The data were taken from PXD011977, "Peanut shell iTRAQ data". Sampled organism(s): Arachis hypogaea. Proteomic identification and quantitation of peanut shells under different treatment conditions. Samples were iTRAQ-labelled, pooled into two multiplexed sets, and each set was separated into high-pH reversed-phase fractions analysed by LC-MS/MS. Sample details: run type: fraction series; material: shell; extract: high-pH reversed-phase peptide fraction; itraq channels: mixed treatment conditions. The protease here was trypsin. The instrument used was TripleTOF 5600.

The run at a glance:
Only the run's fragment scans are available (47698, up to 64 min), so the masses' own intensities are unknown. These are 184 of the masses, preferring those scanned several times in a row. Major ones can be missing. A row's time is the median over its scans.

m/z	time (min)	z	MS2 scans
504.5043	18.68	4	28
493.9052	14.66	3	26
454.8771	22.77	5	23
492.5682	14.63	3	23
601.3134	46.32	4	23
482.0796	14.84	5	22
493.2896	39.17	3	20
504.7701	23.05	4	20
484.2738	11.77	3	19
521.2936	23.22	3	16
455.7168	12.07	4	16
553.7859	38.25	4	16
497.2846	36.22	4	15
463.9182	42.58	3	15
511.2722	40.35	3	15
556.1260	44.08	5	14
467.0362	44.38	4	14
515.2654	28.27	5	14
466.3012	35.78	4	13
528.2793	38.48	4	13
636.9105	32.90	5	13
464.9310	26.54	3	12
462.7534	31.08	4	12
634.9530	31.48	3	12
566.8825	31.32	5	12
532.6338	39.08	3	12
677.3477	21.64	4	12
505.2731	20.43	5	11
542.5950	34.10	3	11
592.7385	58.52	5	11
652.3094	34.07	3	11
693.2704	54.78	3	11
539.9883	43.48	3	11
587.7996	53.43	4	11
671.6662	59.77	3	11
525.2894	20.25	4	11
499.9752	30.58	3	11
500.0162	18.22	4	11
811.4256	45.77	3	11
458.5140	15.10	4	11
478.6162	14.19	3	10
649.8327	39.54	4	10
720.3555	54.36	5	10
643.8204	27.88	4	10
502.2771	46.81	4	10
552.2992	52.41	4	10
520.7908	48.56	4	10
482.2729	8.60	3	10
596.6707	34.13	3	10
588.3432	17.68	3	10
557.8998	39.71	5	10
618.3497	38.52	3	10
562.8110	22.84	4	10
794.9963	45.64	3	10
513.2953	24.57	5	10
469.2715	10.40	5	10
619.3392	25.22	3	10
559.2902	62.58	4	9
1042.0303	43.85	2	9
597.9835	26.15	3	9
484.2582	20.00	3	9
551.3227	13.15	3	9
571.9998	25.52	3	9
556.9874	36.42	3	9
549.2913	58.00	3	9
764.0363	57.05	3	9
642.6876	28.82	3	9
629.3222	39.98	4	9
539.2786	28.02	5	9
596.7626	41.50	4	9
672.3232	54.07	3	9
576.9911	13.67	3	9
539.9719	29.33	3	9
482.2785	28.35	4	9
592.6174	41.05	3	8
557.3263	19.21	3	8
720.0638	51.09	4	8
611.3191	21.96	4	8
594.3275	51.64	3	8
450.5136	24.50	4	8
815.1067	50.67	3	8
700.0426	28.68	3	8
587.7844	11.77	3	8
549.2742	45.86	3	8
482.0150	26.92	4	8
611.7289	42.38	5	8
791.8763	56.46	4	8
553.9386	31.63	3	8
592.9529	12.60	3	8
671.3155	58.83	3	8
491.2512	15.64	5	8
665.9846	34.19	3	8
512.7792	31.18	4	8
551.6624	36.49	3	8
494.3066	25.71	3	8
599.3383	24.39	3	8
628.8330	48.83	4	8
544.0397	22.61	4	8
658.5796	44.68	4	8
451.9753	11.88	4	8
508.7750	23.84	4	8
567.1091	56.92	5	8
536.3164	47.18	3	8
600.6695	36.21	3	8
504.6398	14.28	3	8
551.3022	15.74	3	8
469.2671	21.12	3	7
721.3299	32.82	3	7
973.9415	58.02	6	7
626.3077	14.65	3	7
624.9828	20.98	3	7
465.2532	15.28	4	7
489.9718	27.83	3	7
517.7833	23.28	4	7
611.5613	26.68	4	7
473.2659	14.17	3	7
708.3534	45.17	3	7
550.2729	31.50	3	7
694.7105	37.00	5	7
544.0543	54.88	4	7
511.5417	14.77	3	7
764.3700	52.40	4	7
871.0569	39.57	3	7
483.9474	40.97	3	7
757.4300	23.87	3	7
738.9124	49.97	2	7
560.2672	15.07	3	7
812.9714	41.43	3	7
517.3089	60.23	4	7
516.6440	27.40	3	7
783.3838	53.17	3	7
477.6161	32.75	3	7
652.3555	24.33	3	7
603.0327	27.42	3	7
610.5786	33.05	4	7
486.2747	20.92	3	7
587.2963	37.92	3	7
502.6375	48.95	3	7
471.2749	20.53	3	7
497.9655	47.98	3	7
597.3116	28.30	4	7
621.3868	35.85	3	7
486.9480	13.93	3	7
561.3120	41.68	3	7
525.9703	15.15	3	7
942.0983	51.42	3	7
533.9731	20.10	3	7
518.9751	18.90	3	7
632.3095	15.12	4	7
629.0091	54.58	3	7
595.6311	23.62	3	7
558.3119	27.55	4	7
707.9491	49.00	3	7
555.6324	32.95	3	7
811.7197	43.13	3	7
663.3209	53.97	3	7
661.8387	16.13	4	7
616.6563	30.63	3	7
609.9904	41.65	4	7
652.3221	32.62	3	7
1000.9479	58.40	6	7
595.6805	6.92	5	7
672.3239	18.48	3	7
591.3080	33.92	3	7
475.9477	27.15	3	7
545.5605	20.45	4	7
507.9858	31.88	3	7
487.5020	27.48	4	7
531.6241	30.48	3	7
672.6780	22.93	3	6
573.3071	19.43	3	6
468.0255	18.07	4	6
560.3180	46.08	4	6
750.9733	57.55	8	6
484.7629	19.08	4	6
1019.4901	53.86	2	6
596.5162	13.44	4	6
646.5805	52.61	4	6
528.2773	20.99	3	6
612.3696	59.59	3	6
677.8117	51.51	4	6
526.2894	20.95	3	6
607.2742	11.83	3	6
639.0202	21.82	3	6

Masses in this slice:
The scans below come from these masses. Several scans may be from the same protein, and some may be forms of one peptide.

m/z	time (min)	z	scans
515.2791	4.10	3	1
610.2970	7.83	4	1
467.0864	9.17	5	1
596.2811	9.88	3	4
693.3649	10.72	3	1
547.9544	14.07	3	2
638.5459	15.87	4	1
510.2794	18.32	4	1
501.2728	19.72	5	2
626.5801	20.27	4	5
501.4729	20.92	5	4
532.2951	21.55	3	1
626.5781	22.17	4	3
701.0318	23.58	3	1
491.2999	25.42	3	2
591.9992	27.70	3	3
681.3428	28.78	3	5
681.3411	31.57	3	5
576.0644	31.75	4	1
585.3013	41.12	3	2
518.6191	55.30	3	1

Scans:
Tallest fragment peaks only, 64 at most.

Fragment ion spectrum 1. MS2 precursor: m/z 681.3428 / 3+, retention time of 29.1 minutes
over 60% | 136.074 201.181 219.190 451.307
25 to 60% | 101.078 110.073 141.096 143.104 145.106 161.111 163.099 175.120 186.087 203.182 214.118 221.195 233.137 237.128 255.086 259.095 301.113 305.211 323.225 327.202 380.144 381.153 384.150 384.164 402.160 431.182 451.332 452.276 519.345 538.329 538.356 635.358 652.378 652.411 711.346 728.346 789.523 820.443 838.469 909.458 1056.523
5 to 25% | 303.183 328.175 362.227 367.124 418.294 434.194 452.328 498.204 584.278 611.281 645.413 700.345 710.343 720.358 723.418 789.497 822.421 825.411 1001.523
Fragment matches: 136.074 immonium Y, 301.113 b3+, 305.211 intact tag, 327.202 int. LNV, 362.227 y4++, 380.144 int. TYD, 384.150 b4-H2O+, 402.160 b4+, 451.307 y1+, 498.204 b5-NH3+, 538.356 y2+, 611.281 b6-H2O+, 635.358 y3-NH3+, 652.378 y3+, 710.343 b7-H2O+, 711.346 b7-NH3+, 723.418 y4+, 728.346 b7+, 820.443 y5-H2O+, 838.469 y5+, 1001.523 y6+
Leading candidate: DGQTLNVLVTYDANSK(itraq8) (0.99)

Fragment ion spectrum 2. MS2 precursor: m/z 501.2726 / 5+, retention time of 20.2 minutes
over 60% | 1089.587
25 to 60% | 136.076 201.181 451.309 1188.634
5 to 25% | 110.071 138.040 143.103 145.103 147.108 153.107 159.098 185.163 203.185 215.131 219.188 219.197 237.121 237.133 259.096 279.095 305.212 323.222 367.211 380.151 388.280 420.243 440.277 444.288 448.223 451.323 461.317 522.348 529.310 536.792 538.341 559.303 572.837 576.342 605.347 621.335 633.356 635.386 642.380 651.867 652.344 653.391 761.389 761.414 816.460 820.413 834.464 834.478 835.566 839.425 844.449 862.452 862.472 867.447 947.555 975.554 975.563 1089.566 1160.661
Fragment matches: 136.076 immonium Y, 305.212 intact tag, 451.323 y1+, 461.317 b1+, 536.792 b7-NH3++, 538.341 y2+, 559.303 b2-NH3+, 576.342 b2+, 605.347 a3+, 633.356 b3+, 635.386 y3-NH3+, 642.380 b9-H2O++, 761.414 b4+, 834.464 a5+, 844.449 b5-H2O+, 862.472 b5+, 947.555 a6+, 975.554 b6+, 1089.587 b7+, 1160.661 a8+, 1188.634 b8+
Leading candidate: (itraq8)-RDGQTLNVLVTYDANSK(itraq8) (0.99)

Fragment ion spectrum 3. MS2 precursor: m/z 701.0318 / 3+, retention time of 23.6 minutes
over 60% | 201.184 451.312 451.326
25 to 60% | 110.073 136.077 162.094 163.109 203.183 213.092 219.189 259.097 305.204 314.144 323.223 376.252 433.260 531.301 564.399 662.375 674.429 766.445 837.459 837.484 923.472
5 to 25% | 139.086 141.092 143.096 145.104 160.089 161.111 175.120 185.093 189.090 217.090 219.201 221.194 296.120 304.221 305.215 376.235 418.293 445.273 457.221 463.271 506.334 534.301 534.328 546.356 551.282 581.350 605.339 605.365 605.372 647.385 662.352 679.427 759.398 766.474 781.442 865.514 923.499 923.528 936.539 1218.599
Fragment matches: 305.215 intact tag, 376.252 b1+, 433.260 y5++, 445.273 b2-H2O+, 451.312 y1+, 463.271 b2+, 506.334 a3+, 534.328 b3+, 564.399 y2+, 605.365 b4+, 662.375 b5+, 679.427 y3+, 766.474 y4+, 865.514 y5+, 923.499 b7+, 1218.599 b10-H2O+
Leading candidate: (itraq8)-ASAAGFNPDTVSDLK(itraq8) (0.99)

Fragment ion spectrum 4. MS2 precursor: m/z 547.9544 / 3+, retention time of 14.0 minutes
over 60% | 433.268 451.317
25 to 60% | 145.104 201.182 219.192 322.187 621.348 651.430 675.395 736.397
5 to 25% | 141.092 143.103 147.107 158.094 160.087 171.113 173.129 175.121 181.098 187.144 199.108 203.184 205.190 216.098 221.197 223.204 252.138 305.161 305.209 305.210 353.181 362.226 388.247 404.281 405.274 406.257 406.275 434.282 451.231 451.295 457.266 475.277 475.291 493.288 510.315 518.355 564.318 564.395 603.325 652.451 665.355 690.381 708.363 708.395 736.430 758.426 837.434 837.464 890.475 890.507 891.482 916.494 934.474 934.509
Fragment matches: 158.094 y1-NH3+, 175.121 y1+, 305.161 y2-NH3+, 305.210 intact tag, 322.187 y2+, 406.257 b1+, 451.231 y3+, 475.277 b2-H2O+, 493.288 b2+, 564.318 y4+, 603.325 b3-H2O+, 621.348 b3+, 665.355 y5+, 690.381 b4-H2O+, 708.395 b4+, 736.397 y6+, 837.434 y7+, 916.494 y8-H2O+, 934.509 y8+
Leading candidate: (itraq8)-TSQSPTATIEFR (0.99)

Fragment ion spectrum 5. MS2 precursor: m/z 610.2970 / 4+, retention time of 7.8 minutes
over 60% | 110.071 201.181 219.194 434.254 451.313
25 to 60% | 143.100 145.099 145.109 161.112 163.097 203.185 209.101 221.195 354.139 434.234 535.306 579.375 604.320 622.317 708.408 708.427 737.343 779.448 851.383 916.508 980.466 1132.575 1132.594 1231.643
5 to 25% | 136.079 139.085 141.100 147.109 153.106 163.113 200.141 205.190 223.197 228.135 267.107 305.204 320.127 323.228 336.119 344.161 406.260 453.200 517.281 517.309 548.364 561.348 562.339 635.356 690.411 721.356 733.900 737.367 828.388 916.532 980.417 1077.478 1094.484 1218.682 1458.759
Fragment matches: 110.071 immonium H, 200.141 int. NL-CO, 209.101 int. HA, 228.135 int. NL, 267.107 int. EH, 354.139 int. SEH, 406.260 a1+, 434.254 b1+, 451.313 y1+, 453.200 int. VSEH, 517.281 b2-H2O+, 535.306 b2+, 562.339 y2-NH3+, 579.375 y2+, 604.320 b3-H2O+, 622.317 b3+, 690.411 y3-H2O+, 708.427 y3+, 721.356 y10-NH3++, 737.367 b4+, 779.448 y4+, 851.383 b5+, 916.508 y5+, 980.466 b6+, 1077.478 b7-NH3+, 1094.484 b7+, 1132.594 y7+, 1231.643 y8+, 1458.759 y10+
Leading candidate: (itraq8)-ETSN(deam)NENLVSEHAEQK(itraq8) (0.70); alternatively (itraq8)-ETSNN(deam)ENLVSEHAEQK(itraq8) (0.25)

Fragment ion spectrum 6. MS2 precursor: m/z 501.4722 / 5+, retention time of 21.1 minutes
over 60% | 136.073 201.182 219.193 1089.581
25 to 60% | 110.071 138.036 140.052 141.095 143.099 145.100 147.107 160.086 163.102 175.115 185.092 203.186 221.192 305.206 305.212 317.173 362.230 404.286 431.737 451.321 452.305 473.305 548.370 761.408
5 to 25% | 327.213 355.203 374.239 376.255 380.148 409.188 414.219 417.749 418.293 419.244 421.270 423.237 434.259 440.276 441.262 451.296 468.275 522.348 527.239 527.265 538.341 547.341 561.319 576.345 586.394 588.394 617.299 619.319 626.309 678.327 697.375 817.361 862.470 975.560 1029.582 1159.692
Fragment matches: 136.073 immonium Y, 305.212 intact tag, 317.173 b3++, 362.230 y4++, 380.148 int. TYD, 423.237 b5-NH3++, 431.737 b5++, 451.321 y1+, 538.341 y2+, 576.345 b2+, 761.408 b4+, 862.470 b5+, 975.560 b6+, 1089.581 b7+
Leading candidate: (itraq8)-RDGQTLNVLVTYDANSK(itraq8) with an M+1 precursor (0.75); alternatively (itraq8)-RDGQTLNVLVTYDAN(deam)SK(itraq8) (0.10)

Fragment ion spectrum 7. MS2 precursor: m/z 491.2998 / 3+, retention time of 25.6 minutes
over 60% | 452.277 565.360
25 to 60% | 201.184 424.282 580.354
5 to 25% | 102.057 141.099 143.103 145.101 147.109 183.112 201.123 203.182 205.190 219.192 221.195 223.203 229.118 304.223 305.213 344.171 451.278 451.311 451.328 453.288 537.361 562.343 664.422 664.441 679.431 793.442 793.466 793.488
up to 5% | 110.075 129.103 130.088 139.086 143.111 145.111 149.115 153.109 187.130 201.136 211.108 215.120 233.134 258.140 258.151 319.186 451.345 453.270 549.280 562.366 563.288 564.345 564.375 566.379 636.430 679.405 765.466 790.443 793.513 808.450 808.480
Fragment matches: 102.057 immonium E, 201.123 int. VE-CO, 211.108 int. VE-H2O, 229.118 int. VE, 305.213 intact tag, 424.282 a1+, 451.311 y1+, 452.277 b1+, 453.288 b1+ isotope, 537.361 a2+, 562.343 y2-H2O+, 565.360 b2+, 580.354 y2+, 636.430 a3+, 664.441 b3+, 679.431 y3+, 765.466 a4+, 790.443 y4-H2O+, 793.466 b4+, 808.480 y4+
Leading candidate: (itraq8)-FIVEVEK(itraq8) (0.95)

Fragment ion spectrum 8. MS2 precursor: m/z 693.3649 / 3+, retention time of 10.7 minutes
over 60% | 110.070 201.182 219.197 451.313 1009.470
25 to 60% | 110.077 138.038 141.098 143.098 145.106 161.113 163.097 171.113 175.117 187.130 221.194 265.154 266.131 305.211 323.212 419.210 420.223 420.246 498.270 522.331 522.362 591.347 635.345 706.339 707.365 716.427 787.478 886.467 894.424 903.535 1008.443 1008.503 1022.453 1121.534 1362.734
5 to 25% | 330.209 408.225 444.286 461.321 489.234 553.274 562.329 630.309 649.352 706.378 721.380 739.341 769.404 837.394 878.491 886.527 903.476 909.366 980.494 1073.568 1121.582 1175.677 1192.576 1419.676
Fragment matches: 110.070 immonium H, 305.211 intact tag, 330.209 y3++, 420.246 b1+, 451.313 y1+, 522.362 y2+, 635.345 b3+, 706.378 b4+, 716.427 y4+, 787.478 y5+, 837.394 b5+, 886.527 y6+, 894.424 b6+, 1008.443 b7+, 1121.534 b8+, 1192.576 b9+, 1362.734 b11+, 1419.676 b12+
Leading candidate: (itraq8)-DSQAMGNLAVAGHAK(itraq8) (0.99)

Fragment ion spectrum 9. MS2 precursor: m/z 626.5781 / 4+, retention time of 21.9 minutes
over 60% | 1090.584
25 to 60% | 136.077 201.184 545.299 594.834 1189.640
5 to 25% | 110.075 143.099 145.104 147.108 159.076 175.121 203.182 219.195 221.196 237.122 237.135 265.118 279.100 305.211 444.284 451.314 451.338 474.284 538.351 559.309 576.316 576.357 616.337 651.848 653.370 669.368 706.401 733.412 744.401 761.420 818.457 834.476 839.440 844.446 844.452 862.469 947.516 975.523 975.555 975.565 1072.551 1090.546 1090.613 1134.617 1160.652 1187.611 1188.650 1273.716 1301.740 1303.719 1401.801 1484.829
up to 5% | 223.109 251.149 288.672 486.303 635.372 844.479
Compared with scan 2, the neutral mass is about 0.96 Da heavier. Recurring here: that scan's b4+, b5+, b6+, b8+, y1+ and y2+.
Fragment matches: 136.077 immonium Y, 288.672 b2++, 305.211 intact tag, 451.314 y1+, 538.351 y2+, 545.299 b7++, 559.309 b2-NH3+, 594.834 b8++, 616.337 b3-NH3+, 635.372 y3-H2O+, 653.370 y3+, 706.401 y4-H2O+, 744.401 b4-NH3+, 761.420 b4+, 834.476 a5+, 839.440 y5+, 844.452 b5-H2O+, 862.469 b5+, 975.555 b6+, 1072.551 b7-NH3+, 1160.652 a8+, 1188.650 b8+, 1301.740 b9+, 1484.829 b11-NH3+
Leading candidate: (itraq8)-RDGQTLNVLVTYDAN(deam)SK(itraq8) (0.80); alternatively (itraq8)-RDGQTLNVLVTYDANSK(itraq8) with an M+1 precursor (0.15)

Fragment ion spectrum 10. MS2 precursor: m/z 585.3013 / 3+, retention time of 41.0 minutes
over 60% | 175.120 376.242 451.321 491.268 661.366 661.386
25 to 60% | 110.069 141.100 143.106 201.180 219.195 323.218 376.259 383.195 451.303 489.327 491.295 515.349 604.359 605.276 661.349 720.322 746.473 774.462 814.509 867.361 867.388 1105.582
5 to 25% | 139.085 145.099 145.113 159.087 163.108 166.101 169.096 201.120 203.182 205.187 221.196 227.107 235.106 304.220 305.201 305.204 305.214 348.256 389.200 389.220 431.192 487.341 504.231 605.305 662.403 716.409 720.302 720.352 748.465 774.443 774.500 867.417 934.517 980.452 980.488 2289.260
Fragment matches: 175.120 y1+, 305.214 intact tag, 348.256 a1+, 376.242 b1+, 389.220 y3+, 491.268 b2+, 504.231 y4+, 604.359 b3+, 605.276 y5+, 661.386 b4+, 720.322 y6+, 746.473 a5+, 774.462 b5+, 867.388 y7+, 980.452 y8+
Leading candidate: (itraq8)-ADLGIIFDTDVDR (0.99)

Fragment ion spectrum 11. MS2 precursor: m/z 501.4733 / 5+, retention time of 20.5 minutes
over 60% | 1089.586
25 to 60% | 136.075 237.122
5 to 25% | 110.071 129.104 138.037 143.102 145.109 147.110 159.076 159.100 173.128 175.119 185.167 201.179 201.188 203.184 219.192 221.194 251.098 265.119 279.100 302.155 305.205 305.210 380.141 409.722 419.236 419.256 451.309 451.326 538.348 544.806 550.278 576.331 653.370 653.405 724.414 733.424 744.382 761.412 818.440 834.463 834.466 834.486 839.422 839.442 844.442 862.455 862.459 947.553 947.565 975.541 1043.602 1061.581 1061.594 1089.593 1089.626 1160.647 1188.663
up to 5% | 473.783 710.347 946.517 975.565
Compared with scan 2, this peptide measures about 1.00 Da heavier. The peaks in common include scan 2's b2+, b4+, b5+, b6+, b7+, y1+ and y2+.
Fragment matches: 136.075 immonium Y, 305.210 intact tag, 380.141 int. TYD, 451.326 y1+, 538.348 y2+, 576.331 b2+, 653.370 y3+, 724.414 y4+, 733.424 a4+, 744.382 b4-NH3+, 761.412 b4+, 834.466 a5+, 839.442 y5+, 844.442 b5-H2O+, 862.459 b5+, 947.553 a6+, 975.541 b6+, 1061.594 a7+, 1089.593 b7+, 1188.663 b8+
Leading candidate: (itraq8)-RDGQTLNVLVTYDAN(deam)SK(itraq8) (0.95)

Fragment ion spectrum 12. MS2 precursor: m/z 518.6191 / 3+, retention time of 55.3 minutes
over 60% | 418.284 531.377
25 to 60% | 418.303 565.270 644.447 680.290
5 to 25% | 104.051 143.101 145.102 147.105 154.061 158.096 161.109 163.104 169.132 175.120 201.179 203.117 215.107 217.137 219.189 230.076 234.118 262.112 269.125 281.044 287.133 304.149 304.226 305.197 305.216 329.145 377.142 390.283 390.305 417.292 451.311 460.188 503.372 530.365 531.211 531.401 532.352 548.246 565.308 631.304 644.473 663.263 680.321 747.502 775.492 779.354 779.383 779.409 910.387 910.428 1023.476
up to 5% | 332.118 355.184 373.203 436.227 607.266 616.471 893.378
Fragment matches: 104.051 immonium M, 158.096 y1-NH3+, 175.120 y1+, 230.076 int. DN, 287.133 y2-NH3+, 304.149 y2+, 305.216 intact tag, 329.145 int. VDN, 377.142 int. DNF, 390.305 a1+, 418.303 b1+, 460.188 int. MVDN, 503.372 a2+, 531.377 b2+, 548.246 y4-NH3+, 565.270 y4+, 616.471 a3+, 644.473 b3+, 663.263 y5-NH3+, 680.290 y5+, 747.502 a4+, 775.492 b4+, 779.354 y6+, 893.378 y7-NH3+, 910.428 y7+, 1023.476 y8+
Leading candidate: (itraq8)-LLLMVDNFER (0.99)

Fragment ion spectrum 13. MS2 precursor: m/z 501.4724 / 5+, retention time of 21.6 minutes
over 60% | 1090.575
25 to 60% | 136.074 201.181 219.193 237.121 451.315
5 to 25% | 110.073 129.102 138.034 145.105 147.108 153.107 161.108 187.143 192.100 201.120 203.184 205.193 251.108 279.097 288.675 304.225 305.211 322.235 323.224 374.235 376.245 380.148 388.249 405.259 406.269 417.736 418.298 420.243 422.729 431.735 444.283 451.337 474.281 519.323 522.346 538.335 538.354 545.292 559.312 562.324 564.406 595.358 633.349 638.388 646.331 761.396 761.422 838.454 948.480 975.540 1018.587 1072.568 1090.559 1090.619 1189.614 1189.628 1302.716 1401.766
The same precursor as scan 11. A modification may sit on another residue here, which would move the fragments between the two sites. Shared peaks include scan 11's b4+, b6+, y1+ and y2+.
Fragment matches: 136.074 immonium Y, 288.675 b2++, 305.211 intact tag, 380.148 int. TYD, 422.729 b5-H2O++, 431.735 b5++, 451.315 y1+, 538.354 y2+, 559.312 b2-NH3+, 633.349 b3+, 761.422 b4+, 838.454 y5+, 975.540 b6+, 1072.568 b7-H2O+, 1090.575 b7+, 1189.628 b8+, 1302.716 b9+, 1401.766 b10+
Leading candidate: (itraq8)-RDGQTLN(deam)VLVTYDANSK(itraq8) (0.85); alternatively (itraq8)-RDGQTLNVLVTYDANSK(itraq8) with an M+1 precursor (0.15)

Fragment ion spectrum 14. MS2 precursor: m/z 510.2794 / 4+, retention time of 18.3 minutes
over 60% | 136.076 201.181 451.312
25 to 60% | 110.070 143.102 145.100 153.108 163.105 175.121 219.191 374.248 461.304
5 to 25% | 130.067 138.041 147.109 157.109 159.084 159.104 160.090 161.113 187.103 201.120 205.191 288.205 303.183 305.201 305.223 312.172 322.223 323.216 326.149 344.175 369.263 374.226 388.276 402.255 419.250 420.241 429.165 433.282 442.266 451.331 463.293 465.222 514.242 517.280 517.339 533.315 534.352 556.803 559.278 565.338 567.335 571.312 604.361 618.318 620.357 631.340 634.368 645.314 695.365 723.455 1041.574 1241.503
Fragment matches: -
Leading candidate: no confident match

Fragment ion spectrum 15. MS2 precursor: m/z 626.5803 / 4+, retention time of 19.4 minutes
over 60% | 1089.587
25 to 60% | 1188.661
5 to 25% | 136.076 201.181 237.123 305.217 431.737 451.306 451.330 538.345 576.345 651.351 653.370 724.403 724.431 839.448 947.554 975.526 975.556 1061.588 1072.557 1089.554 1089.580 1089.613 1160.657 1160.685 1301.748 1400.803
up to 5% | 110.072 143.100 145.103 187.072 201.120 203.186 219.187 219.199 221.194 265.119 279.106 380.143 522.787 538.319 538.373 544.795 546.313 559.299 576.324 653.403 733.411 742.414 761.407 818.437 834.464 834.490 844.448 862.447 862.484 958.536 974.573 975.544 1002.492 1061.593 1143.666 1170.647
The same neutral mass as scan 13, at another charge, but 2 min earlier. A modification may sit on another residue here, which would move the fragments between the two sites. The peaks in common include scan 13's b4+, b5++, b6+ and y2+.
Fragment matches: 136.076 immonium Y, 187.072 int. DA, 201.120 int. VT, 237.123 int. TY-CO, 265.119 int. TY, 305.217 intact tag, 380.143 int. TYD, 431.737 b5++, 451.330 y1+, 538.345 y2+, 559.299 b2-NH3+, 576.345 b2+, 653.370 y3+, 724.403 y4+, 742.414 b11-H2O++, 761.407 b4+, 834.464 a5+, 839.448 y5+, 844.448 b5-H2O+, 862.484 b5+, 947.554 a6+, 958.536 b6-NH3+, 975.556 b6+, 1002.492 y6+, 1061.593 a7+, 1072.557 b7-NH3+, 1089.587 b7+, 1160.657 a8+, 1170.647 b8-H2O+, 1188.661 b8+, 1301.748 b9+, 1400.803 b10+
Leading candidate: (itraq8)-RDGQTLNVLVTYDAN(deam)SK(itraq8) (0.99)

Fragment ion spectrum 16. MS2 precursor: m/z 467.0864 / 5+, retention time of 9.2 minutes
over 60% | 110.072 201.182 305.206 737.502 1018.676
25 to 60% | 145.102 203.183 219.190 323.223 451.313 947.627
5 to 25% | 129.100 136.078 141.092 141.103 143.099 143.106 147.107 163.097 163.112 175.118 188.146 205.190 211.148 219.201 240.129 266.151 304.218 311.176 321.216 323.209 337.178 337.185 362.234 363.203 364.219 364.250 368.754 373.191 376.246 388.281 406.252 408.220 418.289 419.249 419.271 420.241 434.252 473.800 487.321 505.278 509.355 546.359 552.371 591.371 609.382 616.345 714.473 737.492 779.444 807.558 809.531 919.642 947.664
Fragment matches: 240.129 int. PAA, 266.151 int. APP, 305.206 intact tag, 337.185 int. PPAA, 363.203 int. APPP, 408.220 int. PPAAA, 451.313 y1+, 505.278 int. PPPAAA, 552.371 y2+, 591.371 y3-H2O+, 609.382 y3+, 737.502 b1+, 919.642 a3+, 947.664 b3+, 1018.676 b4+
Leading candidate: (itraq8)-K(itraq8)PLAPPPAAAAEGTK(itraq8) (0.90)

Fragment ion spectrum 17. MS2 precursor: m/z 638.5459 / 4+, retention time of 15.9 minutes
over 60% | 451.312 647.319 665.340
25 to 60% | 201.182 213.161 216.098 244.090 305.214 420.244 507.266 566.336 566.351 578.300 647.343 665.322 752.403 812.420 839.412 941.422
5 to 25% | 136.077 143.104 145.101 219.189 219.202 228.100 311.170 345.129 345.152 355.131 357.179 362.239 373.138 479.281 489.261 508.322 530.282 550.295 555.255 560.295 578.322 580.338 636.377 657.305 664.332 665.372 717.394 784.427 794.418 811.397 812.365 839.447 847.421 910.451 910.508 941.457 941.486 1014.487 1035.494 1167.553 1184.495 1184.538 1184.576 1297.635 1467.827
Fragment matches: 216.098 int. SQ, 244.090 int. N(deam)Q, 305.214 intact tag, 357.179 int. N(deam)QL, 373.138 int. EN(deam)Q, 420.244 b1+, 451.312 y1+, 479.281 a2+, 489.261 b2-H2O+, 507.266 b2+, 550.295 a3+, 560.295 b3-H2O+, 566.351 y2+, 578.300 b3+, 647.319 b4-H2O+, 665.340 b4+, 752.403 y4+, 794.418 b5-H2O+, 812.420 b5+, 839.447 y5+, 910.451 y6+, 941.457 b6+, 1014.487 y16-NH3++, 1167.553 y8+, 1184.538 b8+, 1297.635 b9+
Leading candidate: (itraq8)-DSASFEN(deam)QLSQEASDADK(itraq8) (0.60); alternatively (itraq8)-DSASFENQ(deam)LSQEASDADK(itraq8) (0.30)

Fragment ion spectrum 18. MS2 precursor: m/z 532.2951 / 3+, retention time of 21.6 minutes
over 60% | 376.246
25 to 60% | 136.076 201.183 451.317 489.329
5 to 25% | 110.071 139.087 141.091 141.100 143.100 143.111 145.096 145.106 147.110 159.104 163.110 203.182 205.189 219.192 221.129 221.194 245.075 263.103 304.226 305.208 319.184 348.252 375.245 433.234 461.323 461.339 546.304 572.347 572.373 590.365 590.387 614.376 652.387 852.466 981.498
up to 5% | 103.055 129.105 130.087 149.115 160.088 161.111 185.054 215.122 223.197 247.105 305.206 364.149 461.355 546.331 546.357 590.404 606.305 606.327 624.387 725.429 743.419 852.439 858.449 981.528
Fragment matches: 136.076 immonium Y, 245.075 int. DE, 263.103 int. FD, 305.208 intact tag, 348.252 a1+, 364.149 int. TFD, 376.246 b1+, 451.317 y1+, 461.339 a2+, 489.329 b2+, 572.373 b3-H2O+, 590.387 b3+, 614.376 y2+, 725.429 y3-H2O+, 743.419 y3+, 852.466 b5+, 858.449 y4+, 981.528 b6+
Leading candidate: (itraq8)-ALTFDEYK(itraq8) (0.99)

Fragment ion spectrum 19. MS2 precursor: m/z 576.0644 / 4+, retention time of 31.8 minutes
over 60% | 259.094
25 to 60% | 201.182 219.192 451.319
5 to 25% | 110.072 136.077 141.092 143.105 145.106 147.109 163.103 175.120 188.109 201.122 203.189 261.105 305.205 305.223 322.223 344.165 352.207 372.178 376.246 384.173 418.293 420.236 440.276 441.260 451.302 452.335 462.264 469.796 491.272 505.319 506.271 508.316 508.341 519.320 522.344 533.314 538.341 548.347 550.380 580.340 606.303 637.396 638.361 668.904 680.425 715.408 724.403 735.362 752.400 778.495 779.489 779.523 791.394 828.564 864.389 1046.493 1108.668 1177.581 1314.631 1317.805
Fragment matches: 110.072 immonium H, 305.205 intact tag, 376.246 b1+, 451.319 y1+, 491.272 b2+, 550.380 y2+, 606.303 b3+, 735.362 b4+, 864.389 b5+, 1046.493 b7-H2O+, 1177.581 b8+, 1314.631 b9+
Leading candidate: (itraq8)-ADDEEVTIHIPNLVK(itraq8) (0.99)

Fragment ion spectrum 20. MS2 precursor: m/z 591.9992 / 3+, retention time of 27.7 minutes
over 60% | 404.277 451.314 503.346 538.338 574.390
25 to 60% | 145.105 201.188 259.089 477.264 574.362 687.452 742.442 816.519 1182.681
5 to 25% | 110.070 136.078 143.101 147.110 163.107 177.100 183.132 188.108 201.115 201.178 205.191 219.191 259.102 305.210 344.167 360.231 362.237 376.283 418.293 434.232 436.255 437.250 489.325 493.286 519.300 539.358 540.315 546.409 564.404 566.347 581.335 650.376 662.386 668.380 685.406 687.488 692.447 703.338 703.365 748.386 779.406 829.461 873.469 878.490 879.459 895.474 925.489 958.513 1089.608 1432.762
Fragment matches: 259.089 int. EE, 305.210 intact tag, 376.283 a1+, 404.277 b1+, 451.314 y1+, 503.346 b2+, 538.338 y2+, 546.409 a3+, 574.390 b3+, 668.380 y3-NH3+, 685.406 y3+, 687.488 b4+, 742.442 y4+, 816.519 b5+, 829.461 y5+, 958.513 y6+, 1089.608 b8+
Leading candidate: (itraq8)-VVAIEESGFSK(itraq8) (0.99)

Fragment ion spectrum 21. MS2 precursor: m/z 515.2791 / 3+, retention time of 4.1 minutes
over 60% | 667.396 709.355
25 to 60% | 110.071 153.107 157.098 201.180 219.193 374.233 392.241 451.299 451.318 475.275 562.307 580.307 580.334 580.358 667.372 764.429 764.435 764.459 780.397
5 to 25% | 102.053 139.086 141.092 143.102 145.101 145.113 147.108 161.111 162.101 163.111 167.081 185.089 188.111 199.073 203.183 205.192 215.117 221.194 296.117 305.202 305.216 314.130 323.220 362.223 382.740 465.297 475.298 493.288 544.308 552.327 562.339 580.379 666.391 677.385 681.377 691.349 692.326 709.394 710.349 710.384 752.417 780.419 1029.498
Fragment matches: 102.053 immonium E, 296.117 int. PSE-H2O, 314.130 int. PSE, 382.740 y4++, 392.241 b1+, 451.318 y1+, 465.297 a2+, 475.275 b2-H2O+, 493.288 b2+, 552.327 a3+, 562.307 b3-H2O+, 562.339 y2-H2O+, 580.334 b3+, 580.358 y2+, 667.396 y3+, 681.377 a4+, 691.349 b4-H2O+, 709.355 b4+, 710.349 b4+ isotope, 764.435 y4+, 780.397 b5+
Leading candidate: (itraq8)-STSEAPSEK(itraq8) (0.99)

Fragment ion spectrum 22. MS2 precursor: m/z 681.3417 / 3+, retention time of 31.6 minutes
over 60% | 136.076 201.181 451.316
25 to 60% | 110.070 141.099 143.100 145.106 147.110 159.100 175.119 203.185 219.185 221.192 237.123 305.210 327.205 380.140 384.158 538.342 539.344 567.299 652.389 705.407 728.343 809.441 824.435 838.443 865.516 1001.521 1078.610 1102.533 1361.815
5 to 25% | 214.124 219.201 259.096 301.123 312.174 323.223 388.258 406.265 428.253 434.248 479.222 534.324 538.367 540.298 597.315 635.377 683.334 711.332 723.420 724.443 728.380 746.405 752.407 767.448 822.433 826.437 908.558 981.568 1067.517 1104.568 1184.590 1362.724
The same precursor as scan 1, but 2 min later. Recurring here: that scan's b7+, y1+, y3+, y4+ and y6+.
Fragment matches: 136.076 immonium Y, 301.123 b3+, 305.210 intact tag, 380.140 int. TYD, 384.158 b4-H2O+, 451.316 y1+, 538.342 y2+, 635.377 y3-NH3+, 652.389 y3+, 705.407 y4-H2O+, 711.332 b7-NH3+, 723.420 y4+, 728.343 b7+, 824.435 b8-NH3+, 838.443 y5+, 1001.521 y6+, 1102.533 y7+, 1184.590 y8-NH3+
Leading candidate: DGQTLNVLVTYDANSK(itraq8) (0.99)

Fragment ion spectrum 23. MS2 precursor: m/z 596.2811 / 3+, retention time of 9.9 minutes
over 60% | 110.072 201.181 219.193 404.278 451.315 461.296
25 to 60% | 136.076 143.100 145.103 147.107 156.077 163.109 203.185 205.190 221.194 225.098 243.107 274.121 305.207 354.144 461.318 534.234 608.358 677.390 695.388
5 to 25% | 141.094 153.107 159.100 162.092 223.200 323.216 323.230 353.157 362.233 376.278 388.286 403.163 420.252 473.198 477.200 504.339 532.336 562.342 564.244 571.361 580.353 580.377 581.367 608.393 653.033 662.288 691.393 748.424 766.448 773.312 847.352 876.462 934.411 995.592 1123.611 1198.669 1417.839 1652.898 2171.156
Fragment matches: 110.072 immonium H, 136.076 immonium Y, 156.077 y1+, 225.098 y2-H2O+, 243.107 y2+, 305.207 intact tag, 353.157 y3-H2O+, 354.144 y3-NH3+, 376.278 a1+, 404.278 b1+, 461.296 b2+, 477.200 int. GQQY, 534.234 y4+, 580.377 a3+, 608.358 b3+, 662.288 y5+, 677.390 b4-H2O+, 695.388 b4+, 748.424 b5-H2O+, 766.448 b5+, 773.312 y6-NH3+, 847.352 y7+, 934.411 y8+
Leading candidate: (itraq8)-VGFSASSGQQYQSH (0.99)

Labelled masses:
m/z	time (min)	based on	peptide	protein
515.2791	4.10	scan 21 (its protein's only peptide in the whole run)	(itraq8)-STSEAPSEK(itraq8)	Co-chaperone protein p23 (A0A445CMF2) (rests on one peptide)
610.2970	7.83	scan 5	(itraq8)-ETSN(deam)NENLVSEHAEQK(itraq8) (site uncertain)	MICOS complex subunit MIC60 (A0A445DS28)
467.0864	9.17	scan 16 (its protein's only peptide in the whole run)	(itraq8)-K(itraq8)PLAPPPAAAAEGTK(itraq8)	Remorin C-terminal domain-containing protein (A0A445BQV4) (rests on one peptide)
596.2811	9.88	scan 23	(itraq8)-VGFSASSGQQYQSH	Legume lectin domain-containing protein (A0A445BCR7)
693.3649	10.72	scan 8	(itraq8)-DSQAMGNLAVAGHAK(itraq8)	NAD(+) diphosphatase (A0A444WXE9)
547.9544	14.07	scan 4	(itraq8)-TSQSPTATIEFR	Subtilisin-like protease SBT1.4 (A0A444XH30)
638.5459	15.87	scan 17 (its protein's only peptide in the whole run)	(itraq8)-DSASFEN(deam)QLSQEASDADK(itraq8) (site uncertain)	NADPH-protochlorophyllide oxidoreductase (A0A445A3V0) (rests on one peptide)
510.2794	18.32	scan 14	unknown	-
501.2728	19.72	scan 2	(itraq8)-RDGQTLNVLVTYDANSK(itraq8)	Legume lectin domain-containing protein (A0A445BCR7)
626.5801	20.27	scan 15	(itraq8)-RDGQTLNVLVTYDAN(deam)SK(itraq8)	Legume lectin domain-containing protein (A0A445BCR7)
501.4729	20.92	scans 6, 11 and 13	(itraq8)-RDGQTLNVLVTYDAN(deam)SK(itraq8)	Legume lectin domain-containing protein (A0A445BCR7)
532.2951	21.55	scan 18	(itraq8)-ALTFDEYK(itraq8)	NAD(+) diphosphatase (A0A444WXE9)
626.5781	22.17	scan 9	(itraq8)-RDGQTLNVLVTYDAN(deam)SK(itraq8) (uncertain)	Legume lectin domain-containing protein (A0A445BCR7)
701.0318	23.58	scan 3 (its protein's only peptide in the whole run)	(itraq8)-ASAAGFNPDTVSDLK(itraq8)	Uncharacterized protein (A0A445CPR9) (rests on one peptide)
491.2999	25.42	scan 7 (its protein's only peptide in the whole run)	(itraq8)-FIVEVEK(itraq8)	Long-chain-fatty-acid--CoA ligase (A0A445D6G5) (rests on one peptide)
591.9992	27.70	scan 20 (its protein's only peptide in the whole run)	(itraq8)-VVAIEESGFSK(itraq8)	FAD-binding domain-containing protein (A0A445BE95) (rests on one peptide)
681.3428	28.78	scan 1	DGQTLNVLVTYDANSK(itraq8)	Legume lectin domain-containing protein (A0A445BCR7)
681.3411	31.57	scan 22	DGQTLNVLVTYDANSK(itraq8)	Legume lectin domain-containing protein (A0A445BCR7)
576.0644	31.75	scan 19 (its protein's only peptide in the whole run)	(itraq8)-ADDEEVTIHIPNLVK(itraq8)	Alpha/beta hydrolase fold-3 domain-containing protein (A0A445D7E7) (rests on one peptide)
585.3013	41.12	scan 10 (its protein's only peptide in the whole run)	(itraq8)-ADLGIIFDTDVDR	phosphoglucomutase (alpha-D-glucose-1,6-bisphosphate-dependent) (A0A445BCX8) (rests on one peptide)
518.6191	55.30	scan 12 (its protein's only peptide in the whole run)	(itraq8)-LLLMVDNFER	GrpE protein homolog (A0A445BT74) (rests on one peptide)

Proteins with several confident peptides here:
- Scans 1, 2, 6, 9, 11, 13, 15, 22 and 23: 3 peptides of Legume lectin domain-containing protein (Ahy_A09g041438, A0A445BCR7). These scans cover residues 194-210 and 242-255 of its 281 residues.
- Scans 8 and 18: 2 peptides of NAD(+) diphosphatase (Ahy_B10g100660, A0A444WXE9). These scans cover residues 199-213 and 370-377 of its 451 residues.